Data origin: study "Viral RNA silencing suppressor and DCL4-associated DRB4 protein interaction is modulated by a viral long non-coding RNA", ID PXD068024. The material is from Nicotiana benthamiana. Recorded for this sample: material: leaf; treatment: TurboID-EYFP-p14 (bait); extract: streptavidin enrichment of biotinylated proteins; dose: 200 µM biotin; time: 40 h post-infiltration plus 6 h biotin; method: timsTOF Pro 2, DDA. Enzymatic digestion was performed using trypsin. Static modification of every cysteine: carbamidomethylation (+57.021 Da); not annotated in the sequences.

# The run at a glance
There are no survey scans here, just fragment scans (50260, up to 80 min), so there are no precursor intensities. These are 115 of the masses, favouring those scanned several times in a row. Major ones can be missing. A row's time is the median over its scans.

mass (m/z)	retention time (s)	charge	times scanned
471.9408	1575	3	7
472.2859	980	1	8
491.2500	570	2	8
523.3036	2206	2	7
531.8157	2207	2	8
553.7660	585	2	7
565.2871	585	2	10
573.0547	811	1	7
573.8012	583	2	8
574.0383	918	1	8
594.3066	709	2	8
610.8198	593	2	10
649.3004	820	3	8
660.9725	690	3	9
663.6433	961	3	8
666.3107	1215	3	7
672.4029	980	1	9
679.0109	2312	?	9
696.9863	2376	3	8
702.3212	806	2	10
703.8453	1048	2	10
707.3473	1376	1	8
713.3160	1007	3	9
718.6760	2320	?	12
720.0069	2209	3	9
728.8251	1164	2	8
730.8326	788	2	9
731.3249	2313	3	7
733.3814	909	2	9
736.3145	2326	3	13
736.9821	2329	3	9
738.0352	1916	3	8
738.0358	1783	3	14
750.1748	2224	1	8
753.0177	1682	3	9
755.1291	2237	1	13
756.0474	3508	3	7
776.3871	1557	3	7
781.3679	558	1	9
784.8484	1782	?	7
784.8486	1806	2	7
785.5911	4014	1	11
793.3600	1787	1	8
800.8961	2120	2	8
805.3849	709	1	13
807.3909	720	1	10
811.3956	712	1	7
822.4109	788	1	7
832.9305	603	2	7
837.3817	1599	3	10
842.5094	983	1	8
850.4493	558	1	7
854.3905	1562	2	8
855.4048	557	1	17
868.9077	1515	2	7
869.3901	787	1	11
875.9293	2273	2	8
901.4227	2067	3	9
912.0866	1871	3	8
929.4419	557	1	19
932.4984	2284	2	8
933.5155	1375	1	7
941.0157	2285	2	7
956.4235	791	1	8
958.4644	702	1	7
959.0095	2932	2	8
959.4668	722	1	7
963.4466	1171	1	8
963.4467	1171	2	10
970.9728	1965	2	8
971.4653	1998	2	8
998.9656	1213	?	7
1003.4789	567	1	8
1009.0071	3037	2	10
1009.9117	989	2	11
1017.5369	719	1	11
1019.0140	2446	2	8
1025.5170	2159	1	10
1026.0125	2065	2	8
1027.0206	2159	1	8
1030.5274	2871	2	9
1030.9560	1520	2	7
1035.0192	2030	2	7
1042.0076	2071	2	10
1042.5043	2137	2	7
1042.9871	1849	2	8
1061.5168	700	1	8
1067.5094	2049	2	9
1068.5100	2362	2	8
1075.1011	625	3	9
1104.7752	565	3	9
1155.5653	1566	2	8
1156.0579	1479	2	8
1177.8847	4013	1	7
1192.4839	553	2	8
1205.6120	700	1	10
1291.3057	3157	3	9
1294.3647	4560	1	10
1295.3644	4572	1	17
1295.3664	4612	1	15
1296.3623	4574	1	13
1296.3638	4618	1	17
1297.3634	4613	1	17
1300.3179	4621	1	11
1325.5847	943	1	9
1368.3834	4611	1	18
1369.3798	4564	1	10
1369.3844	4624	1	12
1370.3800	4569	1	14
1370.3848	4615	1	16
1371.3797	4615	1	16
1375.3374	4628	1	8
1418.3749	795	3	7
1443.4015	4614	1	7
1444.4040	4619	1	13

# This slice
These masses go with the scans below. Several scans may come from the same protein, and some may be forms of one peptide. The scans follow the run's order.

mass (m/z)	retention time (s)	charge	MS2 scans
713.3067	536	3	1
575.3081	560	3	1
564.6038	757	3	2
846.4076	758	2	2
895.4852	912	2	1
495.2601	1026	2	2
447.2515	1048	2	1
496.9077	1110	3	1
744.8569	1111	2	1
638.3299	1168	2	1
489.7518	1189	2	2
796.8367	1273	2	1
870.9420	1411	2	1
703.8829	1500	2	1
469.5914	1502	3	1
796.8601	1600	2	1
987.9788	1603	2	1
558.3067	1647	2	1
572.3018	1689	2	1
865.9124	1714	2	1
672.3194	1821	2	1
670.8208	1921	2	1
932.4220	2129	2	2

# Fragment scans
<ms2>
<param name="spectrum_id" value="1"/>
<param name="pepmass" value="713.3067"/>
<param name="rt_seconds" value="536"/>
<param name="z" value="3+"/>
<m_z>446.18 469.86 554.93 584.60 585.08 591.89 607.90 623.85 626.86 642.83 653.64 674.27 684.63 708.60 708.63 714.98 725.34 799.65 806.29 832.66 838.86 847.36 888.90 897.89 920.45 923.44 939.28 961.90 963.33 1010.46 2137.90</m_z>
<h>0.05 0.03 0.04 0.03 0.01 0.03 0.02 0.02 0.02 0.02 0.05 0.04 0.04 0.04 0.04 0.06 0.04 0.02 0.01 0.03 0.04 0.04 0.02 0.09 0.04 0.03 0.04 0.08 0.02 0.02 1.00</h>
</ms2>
Match: SQETDEDVHSSEVDSSASTK (tentative, 60%)
Labelled peaks: precursor (2137.90) | y18++ (961.90) | b4 (446.18) | y9 (923.44) | y10 (1010.46)

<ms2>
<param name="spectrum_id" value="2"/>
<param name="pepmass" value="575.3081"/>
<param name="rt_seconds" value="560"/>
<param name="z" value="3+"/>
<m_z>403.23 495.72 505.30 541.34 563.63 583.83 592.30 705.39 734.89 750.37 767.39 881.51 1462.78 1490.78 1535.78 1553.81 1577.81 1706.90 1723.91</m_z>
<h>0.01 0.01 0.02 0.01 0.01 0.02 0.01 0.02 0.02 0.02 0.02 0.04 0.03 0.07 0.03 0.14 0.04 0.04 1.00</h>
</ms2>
Match: GLSNADREPSRPPISK (good, 90%)
Labelled peaks: precursor (1723.91) | y14 (1553.81) | b14 (1490.78) | b15 (1577.81) | y8 (881.51) | y14-H2O (1535.78) | a14 (1462.78) | y10++ (583.83) | y5 (541.34) | b11++ (592.30)

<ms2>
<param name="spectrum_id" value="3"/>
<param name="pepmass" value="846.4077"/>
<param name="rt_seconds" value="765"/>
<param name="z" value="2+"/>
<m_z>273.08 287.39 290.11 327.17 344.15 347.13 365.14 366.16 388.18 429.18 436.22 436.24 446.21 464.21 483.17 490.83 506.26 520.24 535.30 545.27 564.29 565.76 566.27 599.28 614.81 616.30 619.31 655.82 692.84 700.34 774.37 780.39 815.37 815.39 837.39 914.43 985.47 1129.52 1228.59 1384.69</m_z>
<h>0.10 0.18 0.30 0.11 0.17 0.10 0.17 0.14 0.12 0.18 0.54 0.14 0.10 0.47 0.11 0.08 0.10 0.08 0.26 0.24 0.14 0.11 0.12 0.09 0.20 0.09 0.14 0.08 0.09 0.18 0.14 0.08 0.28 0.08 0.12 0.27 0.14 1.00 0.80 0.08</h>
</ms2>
Match: GSYGVVGSAVDTHTGER (firm, 99%)
Labelled peaks: y11 (1129.52) | y12 (1228.59) | a5 (436.22) | b5 (464.21) | b3-H2O (290.11) | y7 (815.37) | y8 (914.43) | b6-H2O (545.27) | y12++ (614.81) | y6 (700.34) | y3-NH3 (344.15) | b4 (365.14) | y15++ (774.37) | y9 (985.47) | precursor-H2O++ (837.39) | b5-H2O (446.21) | b4-H2O (347.13) | y14++ (692.84) | y5 (599.28) | y13-NH3++ (655.82) | y14 (1384.69)

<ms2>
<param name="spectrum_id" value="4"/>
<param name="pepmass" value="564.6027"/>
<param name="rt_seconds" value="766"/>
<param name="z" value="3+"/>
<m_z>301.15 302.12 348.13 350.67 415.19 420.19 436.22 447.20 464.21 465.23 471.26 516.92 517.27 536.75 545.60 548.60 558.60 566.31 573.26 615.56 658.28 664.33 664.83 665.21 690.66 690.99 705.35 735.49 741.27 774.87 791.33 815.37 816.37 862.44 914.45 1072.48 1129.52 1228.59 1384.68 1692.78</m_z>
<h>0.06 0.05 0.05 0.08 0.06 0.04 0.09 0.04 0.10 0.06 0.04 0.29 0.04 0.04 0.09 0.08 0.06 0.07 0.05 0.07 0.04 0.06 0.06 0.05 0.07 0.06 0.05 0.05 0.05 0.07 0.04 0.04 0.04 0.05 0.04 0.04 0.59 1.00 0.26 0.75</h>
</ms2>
The same neutral mass as scan 3, in a different charge state and at about the same time. Recurring here: scan 3's b5, y7, y11, y12 and y14.
Match: GSYGVVGSAVDTHTGER (firm, 99%)
Labelled peaks: y12 (1228.59) | y11 (1129.52) | y14 (1384.68) | b5 (464.21) | y16+++ (545.60) | y6++ (350.67) | y13++ M+1 (664.83) | precursor-H2O+++ (558.60) | y13++ (664.33) | y10++ (536.75) | y7 (815.37) | y7 M+1 (816.37)

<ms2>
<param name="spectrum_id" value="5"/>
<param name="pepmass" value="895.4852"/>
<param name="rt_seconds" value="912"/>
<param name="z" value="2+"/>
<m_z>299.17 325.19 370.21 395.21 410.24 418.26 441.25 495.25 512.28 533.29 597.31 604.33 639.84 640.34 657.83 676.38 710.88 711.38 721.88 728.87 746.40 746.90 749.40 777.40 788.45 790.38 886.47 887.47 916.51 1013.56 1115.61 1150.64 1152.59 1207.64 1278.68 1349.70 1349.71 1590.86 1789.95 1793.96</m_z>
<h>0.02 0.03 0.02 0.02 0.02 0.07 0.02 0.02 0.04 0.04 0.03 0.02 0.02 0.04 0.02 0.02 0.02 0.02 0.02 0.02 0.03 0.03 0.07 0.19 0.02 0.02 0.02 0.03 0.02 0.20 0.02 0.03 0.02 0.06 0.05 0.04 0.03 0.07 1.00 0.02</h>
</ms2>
Match: AQVAAAAGHPQIAADSLAK (firm, 99%)
Labelled peaks: precursor (1789.95) | y10 (1013.56) | b9 (777.40) | y4 (418.26) | y17 (1590.86) | y12 (1207.64) | y13 (1278.68) | y5 (533.29) | b6 (512.28) | b8 (640.34) | y14 (1349.71) | y11 (1150.64) | y16++ M+1 (746.90) | y16++ (746.40) | b5 (441.25) | y15++ M+1 (711.38) | y15++ (710.88) | b6-NH3 (495.25) | y8 (788.45) | precursor-H2O++ (886.47) | y13++ (639.84) | y9 (916.51) | b3 (299.17) | internal PQIA (410.24) | b4 (370.21) | b12 (1115.61) | y6 (604.33)

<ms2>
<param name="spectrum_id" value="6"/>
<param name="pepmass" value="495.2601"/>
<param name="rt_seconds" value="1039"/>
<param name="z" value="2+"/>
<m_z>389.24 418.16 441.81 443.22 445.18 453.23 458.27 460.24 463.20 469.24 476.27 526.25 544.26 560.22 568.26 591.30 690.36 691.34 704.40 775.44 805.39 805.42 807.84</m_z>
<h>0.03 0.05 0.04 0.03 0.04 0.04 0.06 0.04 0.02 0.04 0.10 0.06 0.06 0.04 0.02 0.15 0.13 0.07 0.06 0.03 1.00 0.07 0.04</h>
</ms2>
Match: AIDVDSLEK (firm, 99%)
Labelled peaks: y7 (805.39) | y5 (591.30) | y6 (690.36) | y4 (476.27) | y4-H2O (458.27) | y3 (389.24) | internal IDVD (443.22)

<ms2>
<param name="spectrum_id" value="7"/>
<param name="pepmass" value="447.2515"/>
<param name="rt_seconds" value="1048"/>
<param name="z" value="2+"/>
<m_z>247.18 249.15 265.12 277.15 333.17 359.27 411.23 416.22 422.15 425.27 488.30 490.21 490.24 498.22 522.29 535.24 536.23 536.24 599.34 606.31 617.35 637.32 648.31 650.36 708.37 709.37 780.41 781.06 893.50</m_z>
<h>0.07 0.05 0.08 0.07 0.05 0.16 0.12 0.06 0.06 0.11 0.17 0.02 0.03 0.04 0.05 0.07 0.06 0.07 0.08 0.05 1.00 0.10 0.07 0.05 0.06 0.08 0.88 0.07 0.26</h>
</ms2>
Match: LYEELVK (firm, 99%)
Labelled peaks: y5 (617.35) | y6 (780.41) | precursor (893.50) | y4 (488.30) | y3 (359.27) | y5-H2O (599.34) | b2 (277.15) | b4 (535.24) | internal YEE (422.15)

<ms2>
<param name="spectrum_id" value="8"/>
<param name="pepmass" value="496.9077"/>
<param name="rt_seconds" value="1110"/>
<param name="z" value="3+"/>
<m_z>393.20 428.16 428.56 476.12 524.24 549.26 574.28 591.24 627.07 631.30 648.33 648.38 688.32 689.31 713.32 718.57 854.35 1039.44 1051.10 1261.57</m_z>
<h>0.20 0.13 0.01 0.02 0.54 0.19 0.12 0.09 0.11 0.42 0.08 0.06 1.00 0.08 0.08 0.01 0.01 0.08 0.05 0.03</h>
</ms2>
Match: INDVFDHVSDATR (firm, 99%)
Labelled peaks: y12++ (688.32) | y9++ (524.24) | y11++ (631.30) | y7++ (393.20) | y5 (549.26) | y6 (648.33) | y11 (1261.57)

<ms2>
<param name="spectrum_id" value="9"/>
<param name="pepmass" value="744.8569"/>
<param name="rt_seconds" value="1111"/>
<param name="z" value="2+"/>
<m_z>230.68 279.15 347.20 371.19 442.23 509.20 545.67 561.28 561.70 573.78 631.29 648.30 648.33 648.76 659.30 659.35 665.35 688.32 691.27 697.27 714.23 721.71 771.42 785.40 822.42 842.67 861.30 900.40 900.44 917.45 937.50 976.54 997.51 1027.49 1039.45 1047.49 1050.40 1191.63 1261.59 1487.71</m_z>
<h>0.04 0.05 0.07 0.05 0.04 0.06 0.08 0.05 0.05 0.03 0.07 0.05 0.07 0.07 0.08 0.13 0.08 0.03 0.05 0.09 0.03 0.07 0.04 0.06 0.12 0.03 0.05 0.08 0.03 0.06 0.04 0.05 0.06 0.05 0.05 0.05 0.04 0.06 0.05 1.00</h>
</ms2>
Same neutral mass as scan 8, in a different charge state and at about the same time. Recurring here: that scan's y6, y11, y11++ and y12++.
Match: INDVFDHVSDATR (firm, 99%)
Labelled peaks: y3 (347.20) | y11++ (631.29) | y6 (648.33) | y7 (785.40) | b9 (1027.49) | y11 (1261.59) | y9 (1047.49) | b4 (442.23) | y10++ (573.78) | y12++ (688.32)

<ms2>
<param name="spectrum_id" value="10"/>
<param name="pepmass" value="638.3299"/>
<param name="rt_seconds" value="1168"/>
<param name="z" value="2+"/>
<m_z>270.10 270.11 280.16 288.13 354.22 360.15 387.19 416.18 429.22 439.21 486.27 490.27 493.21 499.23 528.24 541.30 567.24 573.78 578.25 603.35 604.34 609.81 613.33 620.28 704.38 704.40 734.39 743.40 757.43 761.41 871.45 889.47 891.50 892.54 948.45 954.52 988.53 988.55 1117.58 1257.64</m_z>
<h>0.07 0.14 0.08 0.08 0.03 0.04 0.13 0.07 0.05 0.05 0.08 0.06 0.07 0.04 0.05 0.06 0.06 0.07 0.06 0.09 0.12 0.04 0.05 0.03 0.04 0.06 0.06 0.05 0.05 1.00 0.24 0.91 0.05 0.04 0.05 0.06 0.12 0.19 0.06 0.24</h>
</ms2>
Match: ASEVQGTLDSLR (firm, 99%)
Labelled peaks: y7 (761.41) | y8 (889.47) | y8-H2O (871.45) | y9 (988.55) | b3-H2O (270.11) | b4 (387.19) | y5 (603.35) | y9-NH3++ (486.27) | y4 (490.27) | y6 (704.40) | y10 (1117.58) | y7-H2O (743.40)

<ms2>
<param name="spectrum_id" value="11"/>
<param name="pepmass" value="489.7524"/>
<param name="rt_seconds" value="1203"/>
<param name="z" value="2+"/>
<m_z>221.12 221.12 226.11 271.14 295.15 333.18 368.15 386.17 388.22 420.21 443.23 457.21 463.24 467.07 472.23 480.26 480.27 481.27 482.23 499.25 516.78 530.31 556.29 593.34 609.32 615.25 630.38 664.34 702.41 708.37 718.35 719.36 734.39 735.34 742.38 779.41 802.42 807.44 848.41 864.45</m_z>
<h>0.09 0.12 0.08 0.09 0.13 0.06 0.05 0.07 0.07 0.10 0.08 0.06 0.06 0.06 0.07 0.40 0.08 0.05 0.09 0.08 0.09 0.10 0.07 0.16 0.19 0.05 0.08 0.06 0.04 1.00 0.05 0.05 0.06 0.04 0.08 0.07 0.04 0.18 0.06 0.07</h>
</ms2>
Match: GNVDIFTGR (firm, 99%)
Labelled peaks: y6 (708.37) | y4 (480.26) | y7 (807.44) | y5 (593.34) | b3 (271.14) | b5-NH3 (482.23) | b5 (499.25) | b4 (386.17) | y3 (333.18) | y4-NH3 (463.24) | b4-H2O (368.15)

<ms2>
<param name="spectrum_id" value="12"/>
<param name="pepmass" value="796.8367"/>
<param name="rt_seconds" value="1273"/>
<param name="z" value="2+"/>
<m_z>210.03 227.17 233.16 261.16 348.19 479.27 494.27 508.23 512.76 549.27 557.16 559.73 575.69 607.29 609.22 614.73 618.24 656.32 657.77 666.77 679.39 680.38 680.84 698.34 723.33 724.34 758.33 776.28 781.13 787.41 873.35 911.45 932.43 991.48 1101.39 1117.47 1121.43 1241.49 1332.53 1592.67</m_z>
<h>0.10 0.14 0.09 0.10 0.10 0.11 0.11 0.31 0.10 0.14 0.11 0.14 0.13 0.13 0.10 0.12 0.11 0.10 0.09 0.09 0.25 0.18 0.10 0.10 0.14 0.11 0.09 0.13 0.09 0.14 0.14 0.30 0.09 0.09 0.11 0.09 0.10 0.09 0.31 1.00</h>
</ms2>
Match: FISEQDDSYWM(ox)R (good, 90%)
Labelled peaks: precursor (1592.67) | y3 (508.23) | y10 (1332.53) | y6 (873.35) | y9-NH3++ (614.73) | b2 (261.16) | b3 (348.19) | a2 (233.16) | y10++ (666.77) | y5 (758.33)

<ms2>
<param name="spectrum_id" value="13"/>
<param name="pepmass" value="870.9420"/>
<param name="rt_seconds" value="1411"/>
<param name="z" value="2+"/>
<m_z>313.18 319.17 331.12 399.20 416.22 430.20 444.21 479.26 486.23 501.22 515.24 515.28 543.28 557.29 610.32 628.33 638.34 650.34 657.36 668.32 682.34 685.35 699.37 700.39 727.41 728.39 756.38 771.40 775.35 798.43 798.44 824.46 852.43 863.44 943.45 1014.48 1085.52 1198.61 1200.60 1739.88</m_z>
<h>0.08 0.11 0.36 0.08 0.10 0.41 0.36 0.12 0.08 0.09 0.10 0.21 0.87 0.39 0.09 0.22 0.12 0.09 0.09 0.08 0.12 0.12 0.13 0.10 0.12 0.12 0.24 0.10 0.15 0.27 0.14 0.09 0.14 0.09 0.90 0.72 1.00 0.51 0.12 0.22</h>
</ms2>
Match: VSDQIIAAAPGDEDAIR (good, 90%)
Labelled peaks: y11 (1085.52) | y9 (943.45) | b5 (543.28) | y10 (1014.48) | y12 (1198.61) | b4 (430.20) | internal SDQ (331.12) | internal SDQI (444.21) | b8 (798.43) | a5 (515.28) | y7 (775.35) | b9-NH3 (852.43) | b6-H2O (638.34)

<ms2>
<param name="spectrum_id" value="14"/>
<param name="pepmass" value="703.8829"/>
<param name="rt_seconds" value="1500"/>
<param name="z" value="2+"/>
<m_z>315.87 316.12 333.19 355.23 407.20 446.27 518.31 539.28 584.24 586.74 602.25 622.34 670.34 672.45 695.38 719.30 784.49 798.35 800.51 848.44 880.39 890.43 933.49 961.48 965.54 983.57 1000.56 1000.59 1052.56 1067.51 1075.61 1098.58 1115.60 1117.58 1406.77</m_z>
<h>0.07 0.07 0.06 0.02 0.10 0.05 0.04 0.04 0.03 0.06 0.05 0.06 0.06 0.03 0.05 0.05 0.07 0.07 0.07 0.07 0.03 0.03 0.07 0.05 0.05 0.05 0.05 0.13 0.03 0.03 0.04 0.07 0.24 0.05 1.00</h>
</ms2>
Match: YKDAEQLLLSAR (firm, 99%)
Labelled peaks: precursor (1406.77) | y10 (1115.60) | y9 (1000.59) | b3 (407.20) | y10-NH3 (1098.58) | y7 (800.51) | internal DAE (316.12) | y11++ (622.34) | y3 (333.19) | y4 (446.27) | y9-NH3 (983.57) | precursor-NH3++ (695.38) | y6 (672.45)

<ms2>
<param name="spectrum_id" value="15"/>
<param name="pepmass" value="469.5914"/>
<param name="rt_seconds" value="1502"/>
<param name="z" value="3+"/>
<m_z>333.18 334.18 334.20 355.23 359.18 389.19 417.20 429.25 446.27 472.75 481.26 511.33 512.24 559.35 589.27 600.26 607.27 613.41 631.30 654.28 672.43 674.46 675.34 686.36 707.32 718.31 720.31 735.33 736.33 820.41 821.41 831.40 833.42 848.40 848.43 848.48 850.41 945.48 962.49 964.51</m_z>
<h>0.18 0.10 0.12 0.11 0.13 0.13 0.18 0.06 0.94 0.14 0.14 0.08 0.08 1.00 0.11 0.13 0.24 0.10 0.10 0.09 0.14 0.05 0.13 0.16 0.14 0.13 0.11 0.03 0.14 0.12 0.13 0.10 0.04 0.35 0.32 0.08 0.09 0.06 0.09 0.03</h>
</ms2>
Match: YKDAEQLLLSAR (good, 90%)
Labelled peaks: y5 (559.35) | y4 (446.27) | b7 (848.40) | b5 (607.27) | y3 (333.18) | b8++ (481.26) | y6 (672.43) | b6-NH3 (718.31) | a7 (820.41) | internal QLL (355.23) | b5-H2O (589.27) | b7-NH3 (831.40) | y4-NH3 (429.25) | b6 (735.33)

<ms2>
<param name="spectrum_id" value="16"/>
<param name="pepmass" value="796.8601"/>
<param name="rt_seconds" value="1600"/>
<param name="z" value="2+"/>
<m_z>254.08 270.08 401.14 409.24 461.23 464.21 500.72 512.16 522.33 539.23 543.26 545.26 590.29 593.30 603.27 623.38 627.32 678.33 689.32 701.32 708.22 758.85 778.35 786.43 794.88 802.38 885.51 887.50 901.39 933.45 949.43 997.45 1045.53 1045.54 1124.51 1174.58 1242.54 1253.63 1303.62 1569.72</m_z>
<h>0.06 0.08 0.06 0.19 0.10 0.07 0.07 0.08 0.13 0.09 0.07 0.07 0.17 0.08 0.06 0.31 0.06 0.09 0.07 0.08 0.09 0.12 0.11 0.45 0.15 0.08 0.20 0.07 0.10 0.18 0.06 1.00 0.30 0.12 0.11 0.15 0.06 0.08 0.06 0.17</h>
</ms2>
Match: DSSEECVYTLYVK (firm, 99%)
Labelled peaks: y6 (786.43) | y5 (623.38) | y7 (885.51) | y3 (409.24) | y9 (1174.58) | y4 (522.33) | y8 (1045.54) | b6 (708.22) | y10 (1303.62)

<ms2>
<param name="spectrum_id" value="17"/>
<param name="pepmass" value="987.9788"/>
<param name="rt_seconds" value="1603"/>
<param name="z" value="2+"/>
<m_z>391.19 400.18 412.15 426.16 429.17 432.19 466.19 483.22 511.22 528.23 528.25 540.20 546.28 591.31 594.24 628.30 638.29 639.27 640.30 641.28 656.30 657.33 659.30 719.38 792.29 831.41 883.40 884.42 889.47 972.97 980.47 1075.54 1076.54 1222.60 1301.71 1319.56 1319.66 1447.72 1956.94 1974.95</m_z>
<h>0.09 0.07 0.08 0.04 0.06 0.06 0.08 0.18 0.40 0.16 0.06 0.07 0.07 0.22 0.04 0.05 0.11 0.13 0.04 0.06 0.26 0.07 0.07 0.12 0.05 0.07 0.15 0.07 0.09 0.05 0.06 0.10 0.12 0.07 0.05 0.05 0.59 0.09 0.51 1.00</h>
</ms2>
Match: QGENVQPFGEAVQTVSER (firm, 99%)
Labelled peaks: precursor (1974.95) | y12 (1319.66) | b5-NH3 (511.22) | b6 (656.30) | y5 (591.31) | b5 (528.23) | b8-NH3 (883.40) | b6-NH3 (639.27) | y6 (719.38) | y10 M+1 (1076.54) | b6-H2O (638.29) | y10 (1075.54) | y8 (889.47) | y13 (1447.72) | y3 (391.19) | b4-NH3 (412.15) | internal GENV (400.18) | y11 (1222.60) | b4 (429.17) | a6 (628.30)

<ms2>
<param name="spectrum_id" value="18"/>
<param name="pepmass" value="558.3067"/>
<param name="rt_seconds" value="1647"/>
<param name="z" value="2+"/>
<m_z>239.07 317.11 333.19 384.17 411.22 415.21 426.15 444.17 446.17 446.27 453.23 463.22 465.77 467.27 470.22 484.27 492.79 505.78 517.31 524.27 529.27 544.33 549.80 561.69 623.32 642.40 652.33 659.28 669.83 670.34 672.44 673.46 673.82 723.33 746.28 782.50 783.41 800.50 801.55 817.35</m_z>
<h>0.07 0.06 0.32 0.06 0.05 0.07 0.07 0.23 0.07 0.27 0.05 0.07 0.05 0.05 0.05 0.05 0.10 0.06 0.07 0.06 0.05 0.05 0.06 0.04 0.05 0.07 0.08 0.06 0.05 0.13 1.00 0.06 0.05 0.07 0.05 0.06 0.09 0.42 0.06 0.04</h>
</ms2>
Compared with scan 14, this peptide measures about 291.15 Da lighter. The peaks in common include that scan's y3, y4, y6 and y7.
Match: DAEQLLLSAR (good, 90%)
Labelled peaks: y6 (672.44) | y7 (800.50) | y3 (333.19) | y4 (446.27) | b4 (444.17) | b6 (670.34) | b7 (783.41) | b6-H2O (652.33) | y7-H2O (782.50) | precursor-NH3++ (549.80)

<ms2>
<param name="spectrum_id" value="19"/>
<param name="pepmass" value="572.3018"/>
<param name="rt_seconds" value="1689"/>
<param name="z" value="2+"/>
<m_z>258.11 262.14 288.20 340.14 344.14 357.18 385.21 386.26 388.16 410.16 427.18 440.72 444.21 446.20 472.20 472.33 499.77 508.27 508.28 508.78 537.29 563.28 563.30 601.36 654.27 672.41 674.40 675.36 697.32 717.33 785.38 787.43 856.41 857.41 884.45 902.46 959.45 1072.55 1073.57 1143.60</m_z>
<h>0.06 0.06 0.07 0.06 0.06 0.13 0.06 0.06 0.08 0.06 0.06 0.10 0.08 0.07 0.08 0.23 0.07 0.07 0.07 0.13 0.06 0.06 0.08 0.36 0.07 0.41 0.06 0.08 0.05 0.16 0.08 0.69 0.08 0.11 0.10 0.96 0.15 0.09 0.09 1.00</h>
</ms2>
Match: AGLDDAEALIR (firm, 99%)
Labelled peaks: precursor (1143.60) | y8 (902.46) | y7 (787.43) | y6 (672.41) | y5 (601.36) | y4 (472.33) | b4 (357.18) | y8-H2O (884.45) | y10 (1072.55) | b9 (856.41) | b5 (472.20) | precursor-H2O++ (563.30) | y2 (288.20) | y9-NH3++ (499.77) | b7-H2O (654.27) | y9++ (508.27) | y7-H2O++ (385.21)

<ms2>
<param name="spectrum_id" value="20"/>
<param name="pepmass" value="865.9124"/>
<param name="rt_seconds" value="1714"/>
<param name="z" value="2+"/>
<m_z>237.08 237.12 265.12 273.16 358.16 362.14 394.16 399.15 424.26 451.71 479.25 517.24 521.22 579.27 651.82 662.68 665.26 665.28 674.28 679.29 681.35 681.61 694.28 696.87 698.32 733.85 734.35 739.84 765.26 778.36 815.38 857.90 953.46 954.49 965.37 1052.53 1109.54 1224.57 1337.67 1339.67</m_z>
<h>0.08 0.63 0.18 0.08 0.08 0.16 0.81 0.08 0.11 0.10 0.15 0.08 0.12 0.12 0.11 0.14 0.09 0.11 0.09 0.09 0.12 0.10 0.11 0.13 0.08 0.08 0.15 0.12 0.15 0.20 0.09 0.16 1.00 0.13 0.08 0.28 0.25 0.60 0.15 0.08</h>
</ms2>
Match: TYELDGVSNAEEYIK (firm, 99%)
Labelled peaks: y8 (953.46) | b3 (394.16) | a2 (237.12) | y11 (1224.57) | y9 (1052.53) | y10 (1109.54) | b7 (778.36) | b2 (265.12) | y12 (1337.67) | internal YELD (521.22) | y5 (681.35) | b6 (679.29) | y14++ (815.38) | internal ELD (358.16) | y13++ (733.85)

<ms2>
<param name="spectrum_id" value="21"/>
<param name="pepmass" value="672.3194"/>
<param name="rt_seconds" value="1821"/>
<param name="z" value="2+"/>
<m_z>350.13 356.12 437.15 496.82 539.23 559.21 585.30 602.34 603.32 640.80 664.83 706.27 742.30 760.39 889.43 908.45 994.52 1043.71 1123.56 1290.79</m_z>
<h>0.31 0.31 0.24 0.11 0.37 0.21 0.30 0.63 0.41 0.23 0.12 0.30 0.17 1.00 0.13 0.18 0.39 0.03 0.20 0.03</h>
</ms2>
Match: SDFSFSAPPNFK (good, 90%)
Labelled peaks: y7 (760.39) | y5 (602.34) | y9 (994.52) | b3 (350.13) | y5-NH3 (585.30) | y10-H2O (1123.56) | b7 (742.30)

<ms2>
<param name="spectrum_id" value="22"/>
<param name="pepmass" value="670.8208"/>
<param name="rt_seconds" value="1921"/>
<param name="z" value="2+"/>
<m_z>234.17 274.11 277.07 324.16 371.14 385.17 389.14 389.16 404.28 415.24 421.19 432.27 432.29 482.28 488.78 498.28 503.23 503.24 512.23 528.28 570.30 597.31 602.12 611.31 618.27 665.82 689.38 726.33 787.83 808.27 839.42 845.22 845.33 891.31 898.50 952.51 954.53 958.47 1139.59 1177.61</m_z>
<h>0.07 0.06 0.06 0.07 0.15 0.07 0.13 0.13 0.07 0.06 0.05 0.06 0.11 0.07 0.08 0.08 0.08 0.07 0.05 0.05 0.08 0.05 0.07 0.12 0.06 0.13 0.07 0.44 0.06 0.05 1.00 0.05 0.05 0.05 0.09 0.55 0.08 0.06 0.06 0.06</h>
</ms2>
Match: DSWLIDYEATK (good, 90%)
Labelled peaks: y7 (839.42) | y8 (952.51) | y6 (726.33) | b3-H2O (371.14) | b3 (389.14) | y5 (611.31) | b5-H2O (597.31) | internal WLID (528.28)

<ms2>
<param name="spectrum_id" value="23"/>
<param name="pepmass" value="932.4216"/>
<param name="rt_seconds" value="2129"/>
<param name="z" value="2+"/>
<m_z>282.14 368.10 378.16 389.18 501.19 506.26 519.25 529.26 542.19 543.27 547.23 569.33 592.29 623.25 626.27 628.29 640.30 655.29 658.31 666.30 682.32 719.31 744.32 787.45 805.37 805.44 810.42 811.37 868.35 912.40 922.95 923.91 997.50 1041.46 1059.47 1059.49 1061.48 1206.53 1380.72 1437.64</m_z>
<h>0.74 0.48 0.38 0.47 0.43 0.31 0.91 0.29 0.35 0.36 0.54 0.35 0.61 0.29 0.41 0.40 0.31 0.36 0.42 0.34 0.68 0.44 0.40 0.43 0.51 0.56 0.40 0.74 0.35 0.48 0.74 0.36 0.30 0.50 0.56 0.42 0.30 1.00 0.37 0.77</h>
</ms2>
Match: NALETEFFTEYGEASR (good, 90%)
Labelled peaks: y10 (1206.53) | y5 (519.25) | b3-NH3 (282.14) | y7 (811.37) | y6 (682.32) | y9 (1059.47) | b7 (805.37) | y9-H2O (1041.46) | y8 (912.40) | b6 (658.31) | internal TEF (378.16) | precursor-NH3++ (923.91) | b6-H2O (640.30) | b5 (529.26)

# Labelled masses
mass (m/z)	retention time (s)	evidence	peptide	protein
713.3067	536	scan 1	SQETDEDVHSSEVDSSASTK (uncertain)	Calmodulin-binding transcription activator 2-like (A0AA49XXI4), if the peptide is right
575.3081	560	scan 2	GLSNADREPSRPPISK	mitogen-activated protein kinase (A0A1U7Y6D2)
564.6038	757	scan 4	GSYGVVGSAVDTHTGER	mitogen-activated protein kinase (A0A1U7Y6D2)
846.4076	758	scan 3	GSYGVVGSAVDTHTGER	mitogen-activated protein kinase (A0A1U7Y6D2)
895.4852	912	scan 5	AQVAAAAGHPQIAADSLAK	Signal recognition particle subunit SRP72 (A0A1U7W553)
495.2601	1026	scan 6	AIDVDSLEK	Signal recognition particle subunit SRP72 (A0A1U7W553)
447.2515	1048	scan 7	LYEELVK	Signal recognition particle subunit SRP72 (A0A1U7W553)
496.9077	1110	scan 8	INDVFDHVSDATR	mitogen-activated protein kinase (A0A1U7Y6D2)
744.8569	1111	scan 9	INDVFDHVSDATR	mitogen-activated protein kinase (A0A1U7Y6D2)
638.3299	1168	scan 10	ASEVQGTLDSLR	Signal recognition particle subunit SRP72 (A0A1U7W553)
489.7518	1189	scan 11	GNVDIFTGR	Lipoxygenase homology domain-containing protein 1-like (A0A1U7XUE2)
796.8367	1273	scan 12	FISEQDDSYWM(ox)R	Type I inositol 1,4,5-trisphosphate 5-phosphatase 1 isoform X1 (A0A1U7VP32)
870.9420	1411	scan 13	VSDQIIAAAPGDEDAIR	Signal recognition particle subunit SRP72 (A0A1U7W553)
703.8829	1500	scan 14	YKDAEQLLLSAR	Signal recognition particle subunit SRP72 (A0A1U7W553)
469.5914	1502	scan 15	YKDAEQLLLSAR	Signal recognition particle subunit SRP72 (A0A1U7W553)
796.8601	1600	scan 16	DSSEECVYTLYVK	Lipoxygenase homology domain-containing protein 1-like (A0A1U7XUE2)
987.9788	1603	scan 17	QGENVQPFGEAVQTVSER	Calmodulin-binding transcription activator 2-like (A0AA49XXI4)
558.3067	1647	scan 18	DAEQLLLSAR	Signal recognition particle subunit SRP72 (A0A1U7W553)
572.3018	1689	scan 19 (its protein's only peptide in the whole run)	AGLDDAEALIR	Vesicle transport v-SNARE 13-like (A0A1U7VU38) (rests on one peptide)
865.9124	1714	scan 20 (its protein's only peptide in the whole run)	TYELDGVSNAEEYIK	Myosin-15 (A0A1U7Y5Y6) (rests on one peptide)
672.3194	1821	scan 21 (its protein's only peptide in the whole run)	SDFSFSAPPNFK	Uncharacterized protein LOC142164574 (A0AC58S0Q6) (rests on one peptide)
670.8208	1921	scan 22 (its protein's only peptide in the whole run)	DSWLIDYEATK	Divinyl chlorophyllide a 8-vinyl-reductase, chloroplastic (A0A1U7VEP6) (rests on one peptide)
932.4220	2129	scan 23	NALETEFFTEYGEASR	mitogen-activated protein kinase (A0A1U7Y6D2)

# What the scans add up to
- Scans 2, 3, 4, 8, 9 and 23: 4 peptides of mitogen-activated protein kinase (LOC104245724, A0A1U7Y6D2, Nicotiana sylvestris). These scans cover residues 86-101, 111-127, 133-145 and 395-410 of its 592 residues.
- Scans 5, 6, 7, 10, 13, 14, 15 and 18: 7 peptides of Signal recognition particle subunit SRP72 (LOC104220265, A0A1U7W553, Nicotiana sylvestris). These scans cover residues 42-58, 165-176, 199-210, 397-415, 486-492 and 530-538 of its 663 residues.
- Scans 11 and 16: 2 peptides of Lipoxygenase homology domain-containing protein 1-like (LOC104242300, A0A1U7XUE2, Nicotiana sylvestris). These scans cover residues 23-35 and 81-89 of its 171 residues.